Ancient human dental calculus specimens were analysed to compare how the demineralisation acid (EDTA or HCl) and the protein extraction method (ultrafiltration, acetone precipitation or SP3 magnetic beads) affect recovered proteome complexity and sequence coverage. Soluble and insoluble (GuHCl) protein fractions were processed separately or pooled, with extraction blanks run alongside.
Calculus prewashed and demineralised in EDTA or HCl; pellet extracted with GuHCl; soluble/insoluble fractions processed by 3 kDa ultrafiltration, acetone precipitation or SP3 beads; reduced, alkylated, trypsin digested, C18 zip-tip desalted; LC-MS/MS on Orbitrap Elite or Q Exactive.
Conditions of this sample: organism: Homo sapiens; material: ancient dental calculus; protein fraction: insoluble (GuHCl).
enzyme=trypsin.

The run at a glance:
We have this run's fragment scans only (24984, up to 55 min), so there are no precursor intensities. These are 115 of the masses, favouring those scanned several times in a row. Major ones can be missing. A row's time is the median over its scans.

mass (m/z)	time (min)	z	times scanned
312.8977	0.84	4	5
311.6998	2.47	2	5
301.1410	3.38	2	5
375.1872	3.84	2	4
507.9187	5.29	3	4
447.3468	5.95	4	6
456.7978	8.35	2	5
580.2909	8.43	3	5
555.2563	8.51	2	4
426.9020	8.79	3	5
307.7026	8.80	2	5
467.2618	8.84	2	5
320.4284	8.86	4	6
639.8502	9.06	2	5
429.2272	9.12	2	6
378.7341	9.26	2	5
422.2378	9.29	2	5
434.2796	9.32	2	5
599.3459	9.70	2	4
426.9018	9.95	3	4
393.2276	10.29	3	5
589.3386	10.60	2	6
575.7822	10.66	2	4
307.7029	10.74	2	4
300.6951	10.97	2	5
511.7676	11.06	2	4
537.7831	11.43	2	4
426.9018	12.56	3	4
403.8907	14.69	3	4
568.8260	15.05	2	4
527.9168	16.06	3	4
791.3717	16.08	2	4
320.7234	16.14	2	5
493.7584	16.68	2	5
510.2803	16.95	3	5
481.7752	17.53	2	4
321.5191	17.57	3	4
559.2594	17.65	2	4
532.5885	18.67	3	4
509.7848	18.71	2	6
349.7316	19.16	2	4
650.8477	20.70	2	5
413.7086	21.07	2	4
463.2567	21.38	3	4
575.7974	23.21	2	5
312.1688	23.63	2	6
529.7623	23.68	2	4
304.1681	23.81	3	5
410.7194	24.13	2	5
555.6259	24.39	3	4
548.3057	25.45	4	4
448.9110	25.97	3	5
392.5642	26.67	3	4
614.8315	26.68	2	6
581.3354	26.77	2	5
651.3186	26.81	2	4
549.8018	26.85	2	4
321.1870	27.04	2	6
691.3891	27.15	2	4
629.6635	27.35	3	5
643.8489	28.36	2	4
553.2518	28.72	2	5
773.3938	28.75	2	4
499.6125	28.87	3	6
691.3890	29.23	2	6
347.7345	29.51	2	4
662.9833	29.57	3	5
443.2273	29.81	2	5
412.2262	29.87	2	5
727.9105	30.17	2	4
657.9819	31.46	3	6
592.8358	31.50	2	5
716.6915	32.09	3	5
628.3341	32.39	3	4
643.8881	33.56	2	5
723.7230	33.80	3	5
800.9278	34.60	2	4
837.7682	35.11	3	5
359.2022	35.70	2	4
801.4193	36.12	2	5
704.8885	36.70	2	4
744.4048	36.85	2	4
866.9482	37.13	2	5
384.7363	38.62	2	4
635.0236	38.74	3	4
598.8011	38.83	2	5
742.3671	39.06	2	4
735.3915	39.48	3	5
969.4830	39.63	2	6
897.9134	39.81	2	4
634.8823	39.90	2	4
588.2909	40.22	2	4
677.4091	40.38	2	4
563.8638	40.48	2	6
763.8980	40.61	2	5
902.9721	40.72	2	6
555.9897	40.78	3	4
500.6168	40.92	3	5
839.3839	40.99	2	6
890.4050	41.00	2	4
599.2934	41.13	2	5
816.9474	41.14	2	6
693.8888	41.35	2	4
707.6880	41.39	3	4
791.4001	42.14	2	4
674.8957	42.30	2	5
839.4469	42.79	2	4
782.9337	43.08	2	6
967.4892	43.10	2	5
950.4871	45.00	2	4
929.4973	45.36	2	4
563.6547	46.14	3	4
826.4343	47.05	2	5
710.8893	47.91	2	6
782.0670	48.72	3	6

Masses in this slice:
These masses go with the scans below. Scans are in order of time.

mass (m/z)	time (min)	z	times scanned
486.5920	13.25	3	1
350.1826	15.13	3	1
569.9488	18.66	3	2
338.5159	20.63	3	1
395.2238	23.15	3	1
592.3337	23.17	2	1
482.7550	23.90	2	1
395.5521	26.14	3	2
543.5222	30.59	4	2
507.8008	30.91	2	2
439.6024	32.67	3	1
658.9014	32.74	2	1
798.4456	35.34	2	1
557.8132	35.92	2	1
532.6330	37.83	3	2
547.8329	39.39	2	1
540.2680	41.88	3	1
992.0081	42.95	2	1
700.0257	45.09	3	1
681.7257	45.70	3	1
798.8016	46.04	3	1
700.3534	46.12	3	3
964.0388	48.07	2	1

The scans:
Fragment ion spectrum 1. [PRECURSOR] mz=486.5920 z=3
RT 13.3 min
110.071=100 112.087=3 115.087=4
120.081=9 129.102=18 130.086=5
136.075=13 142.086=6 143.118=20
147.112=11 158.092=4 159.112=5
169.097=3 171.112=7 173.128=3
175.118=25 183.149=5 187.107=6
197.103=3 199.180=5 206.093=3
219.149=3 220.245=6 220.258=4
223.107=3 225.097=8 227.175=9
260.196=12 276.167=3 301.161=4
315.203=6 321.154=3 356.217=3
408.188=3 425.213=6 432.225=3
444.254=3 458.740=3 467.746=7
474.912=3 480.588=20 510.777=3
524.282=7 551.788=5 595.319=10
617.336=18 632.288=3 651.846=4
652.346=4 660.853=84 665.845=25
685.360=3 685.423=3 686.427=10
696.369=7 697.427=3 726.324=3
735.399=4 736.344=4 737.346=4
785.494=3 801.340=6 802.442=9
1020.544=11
Possible sequences: {"HSGRPGGLTAVSYR": "99%"}
Identified fragments: [(175.118, "y1 +R"), (425.213, "y3 +SY"), (524.282, "y4 +V"), (595.319, "y5 +A"), (696.369, "y6 +T"), (1020.544, "y10"), (510.777, "y10^2+"), (617.336, "y12^2+ +GR"), (660.853, "y13^2+ +S"), (225.097, "b2 +HS"), (432.225, "b9^2+"), (467.746, "b10^2+ +A"), (158.092, "y1-NH3"), (321.154, "y2-NH3"), (408.188, "y3-NH3"), (651.846, "y13-H2O^2+"), (652.346, "y13-NH3^2+"), (632.288, "b7-NH3"), (458.740, "b10-H2O^2+"), (551.788, "b12-H2O^2+"), (197.103, "a2"), (480.588, "parent-H2O^3+"), (143.118, "int(GL-CO)"), (159.112, "int(VS-CO)"), (169.097, "int(VS-H2O)"), (171.112, "int(GL)"), (187.107, "int(VS)"), (301.161, "int(SGR)"), (110.071, "immonium H"), (112.087, "immonium R-NH3"), (136.075, "immonium Y")]

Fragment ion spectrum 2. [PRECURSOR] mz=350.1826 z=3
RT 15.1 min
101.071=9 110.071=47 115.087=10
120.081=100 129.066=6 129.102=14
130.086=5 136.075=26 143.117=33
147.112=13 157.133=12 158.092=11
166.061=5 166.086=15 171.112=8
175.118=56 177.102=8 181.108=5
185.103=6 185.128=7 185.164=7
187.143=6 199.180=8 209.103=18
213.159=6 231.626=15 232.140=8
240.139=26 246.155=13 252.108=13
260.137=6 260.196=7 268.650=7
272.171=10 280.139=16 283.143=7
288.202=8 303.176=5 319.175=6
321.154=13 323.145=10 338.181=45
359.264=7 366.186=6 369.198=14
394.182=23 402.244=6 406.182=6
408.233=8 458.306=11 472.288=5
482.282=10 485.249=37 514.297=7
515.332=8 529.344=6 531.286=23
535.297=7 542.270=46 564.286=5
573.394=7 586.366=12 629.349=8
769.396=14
Possible sequences: {"AAHNIGFYR": "99%"}
Identified fragments: [(175.118, "y1 +R"), (338.181, "y2 +Y"), (485.249, "y3 +F"), (542.270, "y4 +G"), (769.396, "y6 +NI"), (280.139, "b3 +AAH"), (394.182, "b4 +N"), (564.286, "b6 +IG"), (158.092, "y1-NH3"), (321.154, "y2-NH3"), (115.087, "a2"), (366.186, "a4"), (143.117, "int(IG-CO)"), (171.112, "int(IG)"), (181.108, "int(AH-CO)"), (209.103, "int(AH)"), (252.108, "int(HN)"), (323.145, "int(AHN)"), (110.071, "immonium H"), (120.081, "immonium F"), (136.075, "immonium Y")]

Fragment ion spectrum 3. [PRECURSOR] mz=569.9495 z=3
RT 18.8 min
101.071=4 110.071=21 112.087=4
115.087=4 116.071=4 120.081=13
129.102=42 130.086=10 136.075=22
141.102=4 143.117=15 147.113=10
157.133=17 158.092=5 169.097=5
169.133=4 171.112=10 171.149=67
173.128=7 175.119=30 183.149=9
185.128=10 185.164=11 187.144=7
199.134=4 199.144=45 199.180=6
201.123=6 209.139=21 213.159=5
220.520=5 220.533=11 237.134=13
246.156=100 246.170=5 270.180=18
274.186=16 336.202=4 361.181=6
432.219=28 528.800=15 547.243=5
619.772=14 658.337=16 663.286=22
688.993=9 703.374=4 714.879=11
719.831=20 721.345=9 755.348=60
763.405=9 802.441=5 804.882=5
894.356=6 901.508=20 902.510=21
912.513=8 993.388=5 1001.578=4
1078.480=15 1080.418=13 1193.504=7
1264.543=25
Possible sequences: {"VVALSGGYEREDAN(deam)AR": "99%"}
Identified fragments: [(175.119, "y1 +R"), (246.156, "y2 +A"), (361.181, "y3 +N(deam)"), (432.219, "y4 +A"), (547.243, "y5 +D"), (619.772, "y11^2+"), (663.286, "y12^2+ +S"), (719.831, "y13^2+ +L"), (755.348, "y14^2+ +A"), (804.882, "y15^2+ +V"), (199.144, "b2 +VV"), (270.180, "b3 +A"), (158.092, "y1-NH3"), (171.149, "a2"), (143.117, "int(VA-CO)"), (157.133, "int(AL-CO)"), (171.112, "int(VA)"), (173.128, "int(LS-CO)"), (185.128, "int(AL)"), (201.123, "int(LS)"), (112.087, "immonium R-NH3"), (136.075, "immonium Y")]

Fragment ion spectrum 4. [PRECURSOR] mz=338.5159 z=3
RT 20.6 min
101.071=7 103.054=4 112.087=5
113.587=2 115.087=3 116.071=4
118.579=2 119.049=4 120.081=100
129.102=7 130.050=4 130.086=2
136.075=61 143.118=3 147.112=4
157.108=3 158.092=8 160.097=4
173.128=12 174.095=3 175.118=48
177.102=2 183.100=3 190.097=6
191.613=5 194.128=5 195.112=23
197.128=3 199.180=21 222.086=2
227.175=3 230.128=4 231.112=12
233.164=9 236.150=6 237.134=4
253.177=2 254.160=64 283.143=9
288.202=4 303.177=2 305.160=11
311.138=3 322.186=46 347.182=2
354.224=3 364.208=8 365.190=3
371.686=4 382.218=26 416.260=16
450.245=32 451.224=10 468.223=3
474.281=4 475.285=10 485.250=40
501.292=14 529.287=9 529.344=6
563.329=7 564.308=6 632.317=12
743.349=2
Possible sequences: {"RPQFYFR": "98%"}
Identified fragments: [(175.118, "y1 +R"), (322.186, "y2 +F"), (485.250, "y3 +Y"), (632.317, "y4 +F"), (254.160, "b2 +RP"), (382.218, "b3 +Q"), (191.613, "b3^2+"), (529.287, "b4 +F"), (157.108, "y1-H2O"), (158.092, "y1-NH3"), (305.160, "y2-NH3"), (468.223, "y3-NH3"), (743.349, "y5-NH3"), (236.150, "b2-H2O"), (237.134, "b2-NH3"), (118.579, "b2-H2O^2+"), (364.208, "b3-H2O"), (365.190, "b3-NH3"), (183.100, "b3-NH3^2+"), (354.224, "a3"), (501.292, "a4"), (283.143, "int(FY-CO)"), (311.138, "int(FY)"), (101.071, "immonium Q"), (112.087, "immonium R-NH3"), (120.081, "immonium F"), (136.075, "immonium Y")]

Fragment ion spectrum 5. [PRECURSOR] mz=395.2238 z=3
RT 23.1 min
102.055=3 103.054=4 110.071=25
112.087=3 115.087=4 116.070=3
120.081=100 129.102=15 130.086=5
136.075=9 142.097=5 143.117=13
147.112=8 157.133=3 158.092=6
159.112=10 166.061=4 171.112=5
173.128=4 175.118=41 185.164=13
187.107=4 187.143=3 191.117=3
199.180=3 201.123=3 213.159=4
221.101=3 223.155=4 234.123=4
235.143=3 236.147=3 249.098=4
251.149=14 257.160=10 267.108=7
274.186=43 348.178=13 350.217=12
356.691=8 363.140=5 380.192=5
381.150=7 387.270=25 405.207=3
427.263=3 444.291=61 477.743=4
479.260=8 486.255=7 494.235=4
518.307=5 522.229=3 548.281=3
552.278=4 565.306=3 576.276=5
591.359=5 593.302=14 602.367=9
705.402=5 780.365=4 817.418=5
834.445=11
Possible sequences: {"VLHENFGIVR": "99%"}
Identified fragments: [(175.118, "y1 +R"), (274.186, "y2 +V"), (387.270, "y3 +I"), (444.291, "y4 +G"), (591.359, "y5 +F"), (705.402, "y6 +N"), (834.445, "y7 +E"), (486.255, "y8^2+ +H"), (213.159, "b2 +VL"), (350.217, "b3 +H"), (479.260, "b4 +E"), (593.302, "b5 +N"), (158.092, "y1-NH3"), (257.160, "y2-NH3"), (427.263, "y4-NH3"), (817.418, "y7-NH3"), (477.743, "y8-NH3^2+"), (576.276, "b5-NH3"), (780.365, "b7-NH3"), (185.164, "a2"), (565.306, "a5"), (143.117, "int(GI-CO)"), (171.112, "int(GI)"), (223.155, "int(LH-CO)"), (249.098, "int(HE-H2O)"), (251.149, "int(LH)"), (267.108, "int(HE)"), (363.140, "int(HEN-H2O)"), (380.192, "int(LHE)"), (381.150, "int(HEN)"), (494.235, "int(LHEN)"), (102.055, "immonium E"), (110.071, "immonium H"), (112.087, "immonium R-NH3"), (120.081, "immonium F")]

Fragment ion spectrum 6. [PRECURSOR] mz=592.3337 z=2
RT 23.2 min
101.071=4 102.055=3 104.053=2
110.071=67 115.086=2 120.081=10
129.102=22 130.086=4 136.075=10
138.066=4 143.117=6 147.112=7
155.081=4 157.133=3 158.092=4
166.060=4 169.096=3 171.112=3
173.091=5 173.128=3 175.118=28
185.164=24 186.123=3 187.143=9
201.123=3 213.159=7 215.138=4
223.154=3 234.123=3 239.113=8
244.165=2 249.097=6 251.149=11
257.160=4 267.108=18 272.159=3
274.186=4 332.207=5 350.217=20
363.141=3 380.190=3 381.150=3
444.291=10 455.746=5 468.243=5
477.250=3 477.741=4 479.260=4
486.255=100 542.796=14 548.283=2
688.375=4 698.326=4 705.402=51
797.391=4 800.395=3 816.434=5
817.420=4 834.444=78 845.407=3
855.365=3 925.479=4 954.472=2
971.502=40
The same neutral mass as scan 5, at another charge and at about the same time. The peaks in common include scan 5's b3, b4, y1, y2, y4, y6, y7 and y8^2+.
Possible sequences: {"VLHENFGIVR": "99%"}
Identified fragments: [(175.118, "y1 +R"), (274.186, "y2 +V"), (444.291, "y4 +GI"), (705.402, "y6 +NF"), (834.444, "y7 +E"), (971.502, "y8 +H"), (486.255, "y8^2+"), (542.796, "y9^2+ +L"), (213.159, "b2 +VL"), (350.217, "b3 +H"), (479.260, "b4 +E"), (797.391, "b7 +NFG"), (158.092, "y1-NH3"), (257.160, "y2-NH3"), (688.375, "y6-NH3"), (816.434, "y7-H2O"), (817.420, "y7-NH3"), (954.472, "y8-NH3"), (477.250, "y8-H2O^2+"), (477.741, "y8-NH3^2+"), (332.207, "b3-H2O"), (185.164, "a2"), (143.117, "int(GI-CO)"), (171.112, "int(GI)"), (223.154, "int(LH-CO)"), (239.113, "int(HE-CO)"), (249.097, "int(HE-H2O)"), (251.149, "int(LH)"), (267.108, "int(HE)"), (363.141, "int(HEN-H2O)"), (380.190, "int(LHE)"), (381.150, "int(HEN)"), (102.055, "immonium E"), (110.071, "immonium H"), (120.081, "immonium F")]

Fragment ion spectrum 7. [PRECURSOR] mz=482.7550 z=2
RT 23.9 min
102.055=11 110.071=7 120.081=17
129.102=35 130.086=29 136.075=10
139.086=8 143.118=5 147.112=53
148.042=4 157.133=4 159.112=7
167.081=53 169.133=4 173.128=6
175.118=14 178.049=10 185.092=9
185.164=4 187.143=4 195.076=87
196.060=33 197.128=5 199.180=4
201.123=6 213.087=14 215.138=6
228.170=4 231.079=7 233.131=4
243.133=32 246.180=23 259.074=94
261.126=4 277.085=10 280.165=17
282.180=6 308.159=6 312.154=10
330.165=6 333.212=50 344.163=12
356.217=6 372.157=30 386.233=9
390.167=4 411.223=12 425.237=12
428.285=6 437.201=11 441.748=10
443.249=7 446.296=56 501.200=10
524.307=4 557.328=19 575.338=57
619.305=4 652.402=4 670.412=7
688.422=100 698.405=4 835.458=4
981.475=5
Possible sequences: {"EM(ox)LELSVK": "99%"}
Identified fragments: [(147.112, "y1 +K"), (246.180, "y2 +V"), (333.212, "y3 +S"), (446.296, "y4 +L"), (575.338, "y5 +E"), (688.422, "y6 +L"), (835.458, "y7 +M(ox)"), (277.085, "b2 +EM(ox)"), (390.167, "b3 +L"), (129.102, "y1-H2O"), (130.086, "y1-NH3"), (228.170, "y2-H2O"), (428.285, "y4-H2O"), (215.138, "y4-NH3^2+"), (557.328, "y5-H2O"), (670.412, "y6-H2O"), (213.087, "b2-CH4SO"), (259.074, "b2-H2O"), (372.157, "b3-H2O"), (501.200, "b4-H2O"), (102.055, "a1"), (173.128, "int(LS-CO)"), (201.123, "int(LS)"), (233.131, "int(M(ox)L-CO)"), (243.133, "int(LE)"), (261.126, "int(M(ox)L)"), (312.154, "int(ELS-H2O)"), (330.165, "int(ELS)"), (356.217, "int(LEL)"), (443.249, "int(LELS)")]

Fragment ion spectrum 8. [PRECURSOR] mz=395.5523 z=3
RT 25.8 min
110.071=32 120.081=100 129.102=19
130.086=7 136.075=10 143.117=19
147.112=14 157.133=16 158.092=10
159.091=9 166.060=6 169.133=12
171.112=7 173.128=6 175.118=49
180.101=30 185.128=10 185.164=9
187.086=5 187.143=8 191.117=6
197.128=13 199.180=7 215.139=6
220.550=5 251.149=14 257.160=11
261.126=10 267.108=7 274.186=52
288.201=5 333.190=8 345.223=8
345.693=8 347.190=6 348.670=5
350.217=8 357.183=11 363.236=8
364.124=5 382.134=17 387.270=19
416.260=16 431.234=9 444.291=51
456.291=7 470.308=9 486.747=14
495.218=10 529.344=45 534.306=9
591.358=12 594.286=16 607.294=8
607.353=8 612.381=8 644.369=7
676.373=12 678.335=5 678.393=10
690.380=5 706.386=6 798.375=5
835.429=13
Against scan 6, this peptide measures about 0.98 Da heavier. Recurring here: that scan's b3, y1, y2 and y4. Moved by the same mass, divided by the ion's charge: scan 6's b7 to 798.375, y6 to 706.386, y7 to 835.429, y8^2+ to 486.747.
Possible sequences: {"VLHEN(deam)FGIVR": "99%"}
Identified fragments: [(175.118, "y1 +R"), (274.186, "y2 +V"), (387.270, "y3 +I"), (444.291, "y4 +G"), (591.358, "y5 +F"), (706.386, "y6 +N(deam)"), (835.429, "y7 +E"), (486.747, "y8^2+ +H"), (350.217, "b3 +VLH"), (594.286, "b5 +EN(deam)"), (798.375, "b7 +FG"), (158.092, "y1-NH3"), (257.160, "y2-NH3"), (185.164, "a2"), (143.117, "int(GI-CO)"), (171.112, "int(GI)"), (251.149, "int(LH)"), (267.108, "int(HE)"), (364.124, "int(HEN(deam)-H2O)"), (382.134, "int(HEN(deam))"), (495.218, "int(LHEN(deam))"), (110.071, "immonium H"), (120.081, "immonium F")]

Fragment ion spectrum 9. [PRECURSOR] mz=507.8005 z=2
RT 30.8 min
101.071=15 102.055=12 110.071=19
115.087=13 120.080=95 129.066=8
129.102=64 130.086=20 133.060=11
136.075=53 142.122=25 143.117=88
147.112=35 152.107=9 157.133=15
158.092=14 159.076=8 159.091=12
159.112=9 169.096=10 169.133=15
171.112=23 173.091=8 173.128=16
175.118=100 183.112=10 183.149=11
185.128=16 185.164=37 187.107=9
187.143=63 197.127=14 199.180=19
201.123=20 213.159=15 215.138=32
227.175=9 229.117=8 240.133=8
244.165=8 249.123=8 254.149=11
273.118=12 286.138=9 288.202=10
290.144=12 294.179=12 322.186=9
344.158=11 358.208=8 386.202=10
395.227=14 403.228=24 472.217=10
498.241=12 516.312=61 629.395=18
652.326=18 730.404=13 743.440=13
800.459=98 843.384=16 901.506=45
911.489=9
Possible sequences: {"LTGNILLDR": "99%"}
Identified fragments: [(175.118, "y1 +R"), (290.144, "y2 +D"), (403.228, "y3 +L"), (516.312, "y4 +L"), (629.395, "y5 +I"), (743.440, "y6 +N"), (800.459, "y7 +G"), (901.506, "y8 +T"), (215.138, "b2 +LT"), (386.202, "b4 +GN"), (158.092, "y1-NH3"), (273.118, "y2-NH3"), (197.127, "b2-H2O"), (254.149, "b3-H2O"), (187.143, "a2"), (244.165, "a3"), (358.208, "a4")]

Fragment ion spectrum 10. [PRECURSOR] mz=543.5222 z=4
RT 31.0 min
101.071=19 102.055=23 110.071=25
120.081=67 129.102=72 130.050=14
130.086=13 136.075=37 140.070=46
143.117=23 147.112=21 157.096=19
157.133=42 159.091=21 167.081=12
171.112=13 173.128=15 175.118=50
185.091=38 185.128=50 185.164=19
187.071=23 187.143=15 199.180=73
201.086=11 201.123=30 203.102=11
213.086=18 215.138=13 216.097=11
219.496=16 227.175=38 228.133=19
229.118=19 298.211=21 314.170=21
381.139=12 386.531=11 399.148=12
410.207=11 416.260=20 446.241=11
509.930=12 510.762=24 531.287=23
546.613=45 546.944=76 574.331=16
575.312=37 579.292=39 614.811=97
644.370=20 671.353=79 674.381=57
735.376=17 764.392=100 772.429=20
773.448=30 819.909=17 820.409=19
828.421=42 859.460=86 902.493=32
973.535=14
Possible sequences: {"DTEGIQWLAHERPSGTFAR": "99%"}
Identified fragments: [(175.118, "y1 +R"), (735.376, "y7"), (446.241, "y8^2+ +R"), (510.762, "y9^2+ +E"), (579.292, "y10^2+ +H"), (386.531, "y10^3+"), (614.811, "y11^2+ +A"), (410.207, "y11^3+"), (671.353, "y12^2+ +L"), (764.392, "y13^2+ +W"), (509.930, "y13^3+"), (828.421, "y14^2+ +Q"), (819.909, "y14-NH3^2+"), (101.071, "immonium Q"), (102.055, "immonium E"), (110.071, "immonium H"), (120.081, "immonium F"), (159.091, "immonium W"), (820.409, "y14-NH3^2+ isotope")]

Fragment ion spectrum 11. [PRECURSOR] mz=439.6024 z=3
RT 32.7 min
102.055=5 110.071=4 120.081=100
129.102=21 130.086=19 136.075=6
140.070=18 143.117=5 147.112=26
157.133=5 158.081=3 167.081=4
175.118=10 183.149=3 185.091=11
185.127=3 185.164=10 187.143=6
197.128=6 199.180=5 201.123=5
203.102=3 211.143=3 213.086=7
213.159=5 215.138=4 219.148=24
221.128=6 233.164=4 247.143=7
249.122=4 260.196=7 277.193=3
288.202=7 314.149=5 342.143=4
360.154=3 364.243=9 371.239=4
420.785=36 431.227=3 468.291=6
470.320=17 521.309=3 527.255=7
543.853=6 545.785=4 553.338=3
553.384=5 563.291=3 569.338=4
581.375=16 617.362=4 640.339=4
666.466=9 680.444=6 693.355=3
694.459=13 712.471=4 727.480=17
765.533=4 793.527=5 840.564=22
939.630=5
Possible sequences: {"ETFVLTRPLIK": "99%"}
Identified fragments: [(147.112, "y1 +K"), (260.196, "y2 +I"), (187.143, "y3^2+ +L"), (727.480, "y6 +TRP"), (364.243, "y6^2+"), (840.564, "y7 +L"), (420.785, "y7^2+"), (939.630, "y8 +V"), (470.320, "y8^2+"), (543.853, "y9^2+ +F"), (129.102, "y1-H2O"), (130.086, "y1-NH3"), (213.086, "b2-H2O"), (360.154, "b3-H2O"), (102.055, "a1"), (203.102, "a2"), (183.149, "int(PL-CO)"), (185.164, "int(VL-CO)"), (197.128, "int(LT-H2O)"), (211.143, "int(PL)"), (213.159, "int(VL)"), (215.138, "int(LT)"), (219.148, "int(FV-CO)"), (221.128, "int(TF-CO)"), (247.143, "int(FV)"), (249.122, "int(TF)"), (371.239, "int(LTR)"), (468.291, "int(LTRP)"), (120.081, "immonium F")]

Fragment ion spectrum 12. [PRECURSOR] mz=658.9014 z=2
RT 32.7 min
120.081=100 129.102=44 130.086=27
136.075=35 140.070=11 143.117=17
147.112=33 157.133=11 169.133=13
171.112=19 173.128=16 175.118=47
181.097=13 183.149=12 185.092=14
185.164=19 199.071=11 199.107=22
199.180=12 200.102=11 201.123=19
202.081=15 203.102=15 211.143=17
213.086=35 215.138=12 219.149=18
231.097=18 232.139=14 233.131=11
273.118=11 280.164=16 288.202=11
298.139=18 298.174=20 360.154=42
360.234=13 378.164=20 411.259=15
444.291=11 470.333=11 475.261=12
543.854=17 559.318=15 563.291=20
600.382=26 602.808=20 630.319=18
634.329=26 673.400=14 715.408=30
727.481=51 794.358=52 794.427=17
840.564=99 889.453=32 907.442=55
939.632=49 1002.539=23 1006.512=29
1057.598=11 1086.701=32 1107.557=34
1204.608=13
The same neutral mass as scan 11, in a different charge state and at about the same time. Recurring here: scan 11's y1, y6, y7, y8 and y9^2+.
Possible sequences: {"ETFVLTRPLIK": "99%"}
Identified fragments: [(147.112, "y1 +K"), (470.333, "y4 +PLI"), (727.481, "y6 +TR"), (840.564, "y7 +L"), (939.632, "y8 +V"), (1086.701, "y9 +F"), (543.854, "y9^2+"), (231.097, "b2 +ET"), (378.164, "b3 +F"), (1057.598, "b9"), (129.102, "y1-H2O"), (130.086, "y1-NH3"), (213.086, "b2-H2O"), (360.154, "b3-H2O"), (203.102, "a2"), (120.081, "immonium F")]

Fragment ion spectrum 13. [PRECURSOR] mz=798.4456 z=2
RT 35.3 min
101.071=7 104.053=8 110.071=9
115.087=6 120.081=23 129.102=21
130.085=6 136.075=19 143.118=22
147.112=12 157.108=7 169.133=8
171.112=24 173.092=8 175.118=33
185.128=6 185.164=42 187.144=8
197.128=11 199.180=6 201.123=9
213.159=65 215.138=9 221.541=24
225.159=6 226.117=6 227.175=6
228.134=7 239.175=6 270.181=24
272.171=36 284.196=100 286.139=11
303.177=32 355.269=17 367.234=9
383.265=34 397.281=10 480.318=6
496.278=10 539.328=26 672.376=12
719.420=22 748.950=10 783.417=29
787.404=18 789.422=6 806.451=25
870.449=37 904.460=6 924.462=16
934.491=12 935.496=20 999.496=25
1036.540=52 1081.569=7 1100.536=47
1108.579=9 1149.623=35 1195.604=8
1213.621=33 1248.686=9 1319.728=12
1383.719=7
Possible sequences: not identified

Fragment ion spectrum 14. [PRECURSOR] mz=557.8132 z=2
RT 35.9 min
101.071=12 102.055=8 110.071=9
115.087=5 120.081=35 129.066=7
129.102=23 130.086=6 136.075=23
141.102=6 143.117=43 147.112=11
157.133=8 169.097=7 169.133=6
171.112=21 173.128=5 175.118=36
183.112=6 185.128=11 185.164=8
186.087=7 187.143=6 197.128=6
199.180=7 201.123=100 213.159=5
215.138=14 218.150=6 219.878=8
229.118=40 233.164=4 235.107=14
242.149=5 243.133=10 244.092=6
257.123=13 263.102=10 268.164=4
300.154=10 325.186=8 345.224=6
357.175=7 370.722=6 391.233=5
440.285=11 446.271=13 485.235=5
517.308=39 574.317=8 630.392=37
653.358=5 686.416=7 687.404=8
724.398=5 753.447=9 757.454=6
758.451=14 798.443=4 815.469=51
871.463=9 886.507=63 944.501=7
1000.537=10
Possible sequences: {"DIAGQIATAVR": "99%"}
Identified fragments: [(175.118, "y1 +R"), (345.224, "y3 +AV"), (446.271, "y4 +T"), (517.308, "y5 +A"), (630.392, "y6 +I"), (758.451, "y7 +Q"), (815.469, "y8 +G"), (886.507, "y9 +A"), (229.118, "b2 +DI"), (300.154, "b3 +A"), (357.175, "b4 +G"), (485.235, "b5 +Q"), (370.722, "y7-H2O^2+"), (798.443, "y8-NH3"), (201.123, "a2"), (129.066, "int(AG)"), (143.117, "int(AV-CO)"), (157.133, "int(IA-CO)"), (171.112, "int(AV)"), (185.128, "int(IA)"), (186.087, "int(GQ)"), (242.149, "int(QI)"), (257.123, "int(AGQ)"), (101.071, "immonium Q")]

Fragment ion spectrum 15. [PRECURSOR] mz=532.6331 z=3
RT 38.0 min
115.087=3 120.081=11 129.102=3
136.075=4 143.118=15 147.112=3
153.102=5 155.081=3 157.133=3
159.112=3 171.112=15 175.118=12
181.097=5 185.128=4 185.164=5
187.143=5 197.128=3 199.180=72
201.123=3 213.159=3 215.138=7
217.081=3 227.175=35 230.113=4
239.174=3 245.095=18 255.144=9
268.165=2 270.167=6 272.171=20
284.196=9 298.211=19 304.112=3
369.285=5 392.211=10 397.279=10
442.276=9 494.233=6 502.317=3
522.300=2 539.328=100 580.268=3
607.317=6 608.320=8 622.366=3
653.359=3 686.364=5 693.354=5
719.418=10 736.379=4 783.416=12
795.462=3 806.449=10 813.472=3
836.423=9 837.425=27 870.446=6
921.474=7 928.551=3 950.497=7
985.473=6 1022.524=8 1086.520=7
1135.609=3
Possible sequences: unknown

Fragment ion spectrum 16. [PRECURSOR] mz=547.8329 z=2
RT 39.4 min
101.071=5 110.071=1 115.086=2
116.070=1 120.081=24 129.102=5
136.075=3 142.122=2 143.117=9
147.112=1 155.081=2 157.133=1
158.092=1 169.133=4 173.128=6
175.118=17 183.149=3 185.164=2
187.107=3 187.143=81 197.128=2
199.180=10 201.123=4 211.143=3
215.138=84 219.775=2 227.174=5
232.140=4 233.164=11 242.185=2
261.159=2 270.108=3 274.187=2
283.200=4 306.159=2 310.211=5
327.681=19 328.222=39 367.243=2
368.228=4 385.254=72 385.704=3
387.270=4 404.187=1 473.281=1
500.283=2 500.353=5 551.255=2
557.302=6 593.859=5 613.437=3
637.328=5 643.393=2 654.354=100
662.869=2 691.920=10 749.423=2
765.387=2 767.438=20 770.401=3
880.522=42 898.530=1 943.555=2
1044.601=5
Possible sequences: {"TILLPGDPLR": "99%"}
Identified fragments: [(175.118, "y1 +R"), (385.254, "y3 +PL"), (500.283, "y4 +D"), (557.302, "y5 +G"), (654.354, "y6 +P"), (327.681, "y6^2+"), (767.438, "y7 +L"), (880.522, "y8 +L"), (215.138, "b2 +TI"), (328.222, "b3 +L"), (158.092, "y1-NH3"), (367.243, "y3-H2O"), (368.228, "y3-NH3"), (637.328, "y6-NH3"), (749.423, "y7-H2O"), (197.128, "b2-H2O"), (310.211, "b3-H2O"), (187.143, "a2"), (155.081, "int(PG)"), (183.149, "int(LP-CO)"), (199.180, "int(IL-CO)"), (211.143, "int(LP)"), (227.174, "int(IL)"), (270.108, "int(PGD)")]

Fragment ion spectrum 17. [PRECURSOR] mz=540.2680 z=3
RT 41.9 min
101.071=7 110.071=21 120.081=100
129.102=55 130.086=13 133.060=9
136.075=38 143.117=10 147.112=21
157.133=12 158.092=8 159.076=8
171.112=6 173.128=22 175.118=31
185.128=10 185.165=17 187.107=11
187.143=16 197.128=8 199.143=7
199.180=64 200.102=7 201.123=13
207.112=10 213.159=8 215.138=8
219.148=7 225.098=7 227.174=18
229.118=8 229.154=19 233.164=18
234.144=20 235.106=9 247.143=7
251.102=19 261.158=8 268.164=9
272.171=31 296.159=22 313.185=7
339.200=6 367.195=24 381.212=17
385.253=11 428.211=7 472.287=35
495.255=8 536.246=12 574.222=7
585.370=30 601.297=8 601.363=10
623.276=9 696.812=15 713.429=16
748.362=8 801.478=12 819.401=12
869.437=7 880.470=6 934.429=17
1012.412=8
Possible sequences: {"ILFSSHDAFGYFSK": "99%"}
Identified fragments: [(147.112, "y1 +K"), (234.144, "y2 +S"), (381.212, "y3 +F"), (601.297, "y5 +GY"), (748.362, "y6 +F"), (819.401, "y7 +A"), (934.429, "y8 +D"), (536.246, "y9^2+ +H"), (623.276, "y11^2+ +SS"), (696.812, "y12^2+ +F"), (227.174, "b2 +IL"), (129.102, "y1-H2O"), (130.086, "y1-NH3"), (199.180, "a2"), (110.071, "immonium H"), (120.081, "immonium F"), (136.075, "immonium Y")]

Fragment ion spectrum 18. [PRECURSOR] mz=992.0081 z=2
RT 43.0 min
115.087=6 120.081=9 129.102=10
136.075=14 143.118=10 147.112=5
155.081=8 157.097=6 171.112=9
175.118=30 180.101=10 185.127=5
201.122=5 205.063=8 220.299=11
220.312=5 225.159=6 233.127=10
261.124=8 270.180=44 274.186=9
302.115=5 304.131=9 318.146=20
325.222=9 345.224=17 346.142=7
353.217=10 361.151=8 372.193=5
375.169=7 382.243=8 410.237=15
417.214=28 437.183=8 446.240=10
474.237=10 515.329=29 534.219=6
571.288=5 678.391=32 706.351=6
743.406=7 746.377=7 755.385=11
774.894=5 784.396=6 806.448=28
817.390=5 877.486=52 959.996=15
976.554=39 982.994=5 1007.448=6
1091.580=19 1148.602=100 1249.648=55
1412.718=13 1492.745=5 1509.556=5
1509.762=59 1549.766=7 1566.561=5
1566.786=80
Possible sequences: no confident match

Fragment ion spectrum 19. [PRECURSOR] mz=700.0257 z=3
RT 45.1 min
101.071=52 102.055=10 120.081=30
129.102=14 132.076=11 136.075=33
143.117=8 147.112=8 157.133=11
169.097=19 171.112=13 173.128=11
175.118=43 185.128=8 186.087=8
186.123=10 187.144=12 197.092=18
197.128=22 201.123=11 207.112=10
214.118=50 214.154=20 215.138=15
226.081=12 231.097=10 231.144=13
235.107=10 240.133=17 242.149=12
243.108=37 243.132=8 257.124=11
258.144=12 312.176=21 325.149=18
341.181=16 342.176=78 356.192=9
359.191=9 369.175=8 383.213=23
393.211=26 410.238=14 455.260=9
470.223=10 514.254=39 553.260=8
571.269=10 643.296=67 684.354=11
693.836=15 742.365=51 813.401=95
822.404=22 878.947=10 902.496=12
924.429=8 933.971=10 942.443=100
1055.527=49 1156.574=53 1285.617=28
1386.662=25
Possible sequences: {"VNQIGSLTETLEAVEMAHR": "99%"}
Identified fragments: [(175.118, "y1 +R"), (312.176, "y2 +H"), (383.213, "y3 +A"), (514.254, "y4 +M"), (643.296, "y5 +E"), (742.365, "y6 +V"), (813.401, "y7 +A"), (942.443, "y8 +E"), (1055.527, "y9 +L"), (1156.574, "y10 +T"), (1285.617, "y11 +E"), (1386.662, "y12 +T"), (693.836, "y12^2+"), (822.404, "y15^2+ +GSL"), (878.947, "y16^2+ +I"), (214.118, "b2 +VN"), (342.176, "b3 +Q"), (455.260, "b4 +I"), (924.429, "y8-H2O"), (933.971, "y17-H2O^2+"), (197.092, "b2-NH3"), (325.149, "b3-NH3"), (186.123, "a2"), (143.117, "int(IG-CO)"), (171.112, "int(IG)"), (173.128, "int(SL-CO)"), (187.144, "int(LT-CO)"), (197.128, "int(LT-H2O)"), (201.123, "int(SL)"), (214.154, "int(QI-CO)"), (215.138, "int(LT)"), (231.097, "int(TE)"), (240.133, "int(IGS-H2O)"), (242.149, "int(QI)"), (243.108, "int(NQ)"), (243.132, "int(LE)"), (258.144, "int(IGS)"), (356.192, "int(NQI)"), (359.191, "int(GSLT)"), (101.071, "immonium Q"), (102.055, "immonium E")]

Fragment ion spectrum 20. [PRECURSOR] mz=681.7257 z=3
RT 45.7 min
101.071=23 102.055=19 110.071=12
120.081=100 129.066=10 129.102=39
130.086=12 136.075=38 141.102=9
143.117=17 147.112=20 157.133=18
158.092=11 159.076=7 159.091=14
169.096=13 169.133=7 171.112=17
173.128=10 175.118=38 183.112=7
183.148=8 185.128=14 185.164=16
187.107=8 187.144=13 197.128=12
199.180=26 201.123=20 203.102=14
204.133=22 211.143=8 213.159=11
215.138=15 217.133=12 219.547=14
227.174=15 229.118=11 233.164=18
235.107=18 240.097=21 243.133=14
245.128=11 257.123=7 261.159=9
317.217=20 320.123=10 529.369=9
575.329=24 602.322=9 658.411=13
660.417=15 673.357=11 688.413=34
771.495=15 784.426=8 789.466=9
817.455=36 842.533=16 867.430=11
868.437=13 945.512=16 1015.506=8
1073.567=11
Possible sequences: {"RLFTGLEQQQALELVLGK": "99%"}
Identified fragments: [(147.112, "y1 +K"), (204.133, "y2 +G"), (317.217, "y3 +L"), (529.369, "y5 +LV"), (658.411, "y6 +E"), (771.495, "y7 +L"), (842.533, "y8 +A"), (575.329, "b5"), (688.413, "b6 +L"), (817.455, "b7 +E"), (945.512, "b8 +Q"), (1073.567, "b9 +Q"), (129.102, "y1-H2O"), (130.086, "y1-NH3"), (187.107, "y2-NH3"), (660.417, "a6"), (101.071, "immonium Q"), (102.055, "immonium E"), (120.081, "immonium F")]

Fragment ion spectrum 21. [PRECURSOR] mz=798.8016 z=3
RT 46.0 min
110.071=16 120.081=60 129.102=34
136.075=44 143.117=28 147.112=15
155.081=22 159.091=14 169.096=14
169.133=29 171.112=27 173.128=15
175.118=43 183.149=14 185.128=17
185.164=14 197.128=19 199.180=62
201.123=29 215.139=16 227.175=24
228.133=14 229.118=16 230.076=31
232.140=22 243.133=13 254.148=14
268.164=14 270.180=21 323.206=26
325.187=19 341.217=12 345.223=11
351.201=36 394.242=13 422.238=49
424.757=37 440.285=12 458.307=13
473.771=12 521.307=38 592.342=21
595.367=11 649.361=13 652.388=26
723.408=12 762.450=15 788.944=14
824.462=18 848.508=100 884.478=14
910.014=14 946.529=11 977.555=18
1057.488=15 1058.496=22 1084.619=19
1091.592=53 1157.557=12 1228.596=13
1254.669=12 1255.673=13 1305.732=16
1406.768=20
Possible sequences: {"IIPGPVAVAGITTINEPVGHLLGR": "99%"}
Identified fragments: [(175.118, "y1 +R"), (232.140, "y2 +G"), (345.223, "y3 +L"), (458.307, "y4 +L"), (595.367, "y5 +H"), (652.388, "y6 +G"), (848.508, "y8 +PV"), (424.757, "y8^2+"), (977.555, "y9 +E"), (1091.592, "y10 +N"), (1305.732, "y12 +TI"), (1406.768, "y13 +T"), (788.944, "y15^2+ +GI"), (824.462, "y16^2+ +A"), (1084.619, "y22^2+"), (723.408, "y22^3+"), (227.175, "b2 +II"), (199.180, "a2"), (228.133, "int(VAG)"), (254.148, "int(GPV)"), (268.164, "int(IPG)"), (270.180, "int(VAV)"), (325.187, "int(GPVA)"), (341.217, "int(VAVA)"), (351.201, "int(PGPV)"), (422.238, "int(PGPVA)"), (521.307, "int(PGPVAV)"), (110.071, "immonium H")]

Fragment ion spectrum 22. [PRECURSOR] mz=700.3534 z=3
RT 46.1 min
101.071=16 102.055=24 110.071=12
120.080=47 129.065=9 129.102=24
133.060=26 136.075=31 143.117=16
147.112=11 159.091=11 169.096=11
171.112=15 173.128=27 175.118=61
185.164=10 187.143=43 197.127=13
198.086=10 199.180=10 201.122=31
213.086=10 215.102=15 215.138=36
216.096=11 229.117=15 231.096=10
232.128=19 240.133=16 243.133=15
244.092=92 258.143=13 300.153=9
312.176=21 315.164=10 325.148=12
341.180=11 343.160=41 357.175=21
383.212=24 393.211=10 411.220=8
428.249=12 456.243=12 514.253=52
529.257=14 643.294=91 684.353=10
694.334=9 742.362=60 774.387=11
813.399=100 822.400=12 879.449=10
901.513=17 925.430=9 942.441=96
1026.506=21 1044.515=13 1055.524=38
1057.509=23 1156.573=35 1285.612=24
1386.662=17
Compared with scan 19, the neutral mass is about 0.98 Da heavier. The peaks in common include scan 19's y6, y7, y8, y9, y10, y11, y12 and y15^2+. Moved by the same mass: scan 19's b2 to 215.102, b3 to 343.160, b4 to 456.243.
Possible sequences: {"VN(deam)QIGSLTETLEAVEMAHR": "98%"}
Identified fragments: [(175.118, "y1 +R"), (312.176, "y2 +H"), (383.212, "y3 +A"), (514.253, "y4 +M"), (643.294, "y5 +E"), (742.362, "y6 +V"), (813.399, "y7 +A"), (942.441, "y8 +E"), (1055.524, "y9 +L"), (1156.573, "y10 +T"), (1285.612, "y11 +E"), (1386.662, "y12 +T"), (822.400, "y15^2+ +GSL"), (215.102, "b2 +VN(deam)"), (343.160, "b3 +Q"), (456.243, "b4 +I"), (1044.515, "b10"), (325.148, "b3-H2O"), (1026.506, "b10-H2O"), (315.164, "a3"), (428.249, "a4"), (143.117, "int(IG-CO)"), (171.112, "int(IG)"), (173.128, "int(SL-CO)"), (187.143, "int(LT-CO)"), (197.127, "int(LT-H2O)"), (201.122, "int(SL)"), (213.086, "int(TE-H2O)"), (215.138, "int(LT)"), (216.096, "int(N(deam)Q-CO)"), (229.117, "int(VE)"), (231.096, "int(TE)"), (240.133, "int(IGS-H2O)"), (243.133, "int(LE)"), (244.092, "int(N(deam)Q)"), (258.143, "int(IGS)"), (300.153, "int(EAV)"), (357.175, "int(N(deam)QI)"), (101.071, "immonium Q"), (102.055, "immonium E"), (110.071, "immonium H")]

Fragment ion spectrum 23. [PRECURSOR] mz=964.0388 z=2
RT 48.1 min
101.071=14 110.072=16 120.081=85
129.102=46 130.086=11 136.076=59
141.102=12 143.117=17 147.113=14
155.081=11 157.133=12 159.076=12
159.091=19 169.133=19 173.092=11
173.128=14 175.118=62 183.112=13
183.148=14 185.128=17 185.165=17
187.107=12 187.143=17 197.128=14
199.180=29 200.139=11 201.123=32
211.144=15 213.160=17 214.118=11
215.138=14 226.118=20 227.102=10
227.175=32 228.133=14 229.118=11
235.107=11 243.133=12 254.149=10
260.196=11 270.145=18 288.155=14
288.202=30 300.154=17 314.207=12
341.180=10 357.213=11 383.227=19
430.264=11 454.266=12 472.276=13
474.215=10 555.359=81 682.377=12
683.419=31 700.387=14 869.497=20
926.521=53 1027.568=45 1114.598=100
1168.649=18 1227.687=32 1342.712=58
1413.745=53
Possible sequences: {"LLSSLADLSTGWQPAVLR": "99%"}
Identified fragments: [(175.118, "y1 +R"), (288.202, "y2 +L"), (555.359, "y5 +PAV"), (683.419, "y6 +Q"), (869.497, "y7 +W"), (926.521, "y8 +G"), (1027.568, "y9 +T"), (1114.598, "y10 +S"), (1227.687, "y11 +L"), (1342.712, "y12 +D"), (1413.745, "y13 +A"), (227.175, "b2 +LL"), (314.207, "b3 +S"), (700.387, "b7"), (383.227, "b4-H2O"), (682.377, "b7-H2O"), (199.180, "a2"), (157.133, "int(LA-CO)"), (159.076, "int(TG)"), (173.128, "int(LS-CO)"), (183.112, "int(LS-H2O)"), (185.128, "int(LA)"), (185.165, "int(VL-CO)"), (201.123, "int(LS)"), (213.160, "int(VL)"), (226.118, "int(QP)"), (229.118, "int(DL)"), (270.145, "int(LSS-H2O)"), (288.155, "int(LSS)"), (300.154, "int(LAD)"), (101.071, "immonium Q"), (159.091, "immonium W")]

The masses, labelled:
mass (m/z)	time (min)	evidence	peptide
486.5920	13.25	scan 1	HSGRPGGLTAVSYR
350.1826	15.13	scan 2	AAHNIGFYR
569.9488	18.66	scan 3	VVALSGGYEREDAN(deam)AR
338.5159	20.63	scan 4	RPQFYFR
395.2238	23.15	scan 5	VLHENFGIVR
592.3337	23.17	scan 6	VLHENFGIVR
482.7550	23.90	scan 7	EM(ox)LELSVK
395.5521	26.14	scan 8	VLHEN(deam)FGIVR
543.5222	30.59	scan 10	DTEGIQWLAHERPSGTFAR
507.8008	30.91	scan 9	LTGNILLDR
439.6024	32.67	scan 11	ETFVLTRPLIK
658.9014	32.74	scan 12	ETFVLTRPLIK
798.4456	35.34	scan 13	unknown
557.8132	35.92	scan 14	DIAGQIATAVR
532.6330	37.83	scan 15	unknown
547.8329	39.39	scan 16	TILLPGDPLR
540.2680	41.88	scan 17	ILFSSHDAFGYFSK
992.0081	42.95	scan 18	unknown
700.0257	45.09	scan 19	VNQIGSLTETLEAVEMAHR
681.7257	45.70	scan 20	RLFTGLEQQQALELVLGK
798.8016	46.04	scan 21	IIPGPVAVAGITTINEPVGHLLGR
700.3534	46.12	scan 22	VN(deam)QIGSLTETLEAVEMAHR
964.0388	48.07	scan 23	LLSSLADLSTGWQPAVLR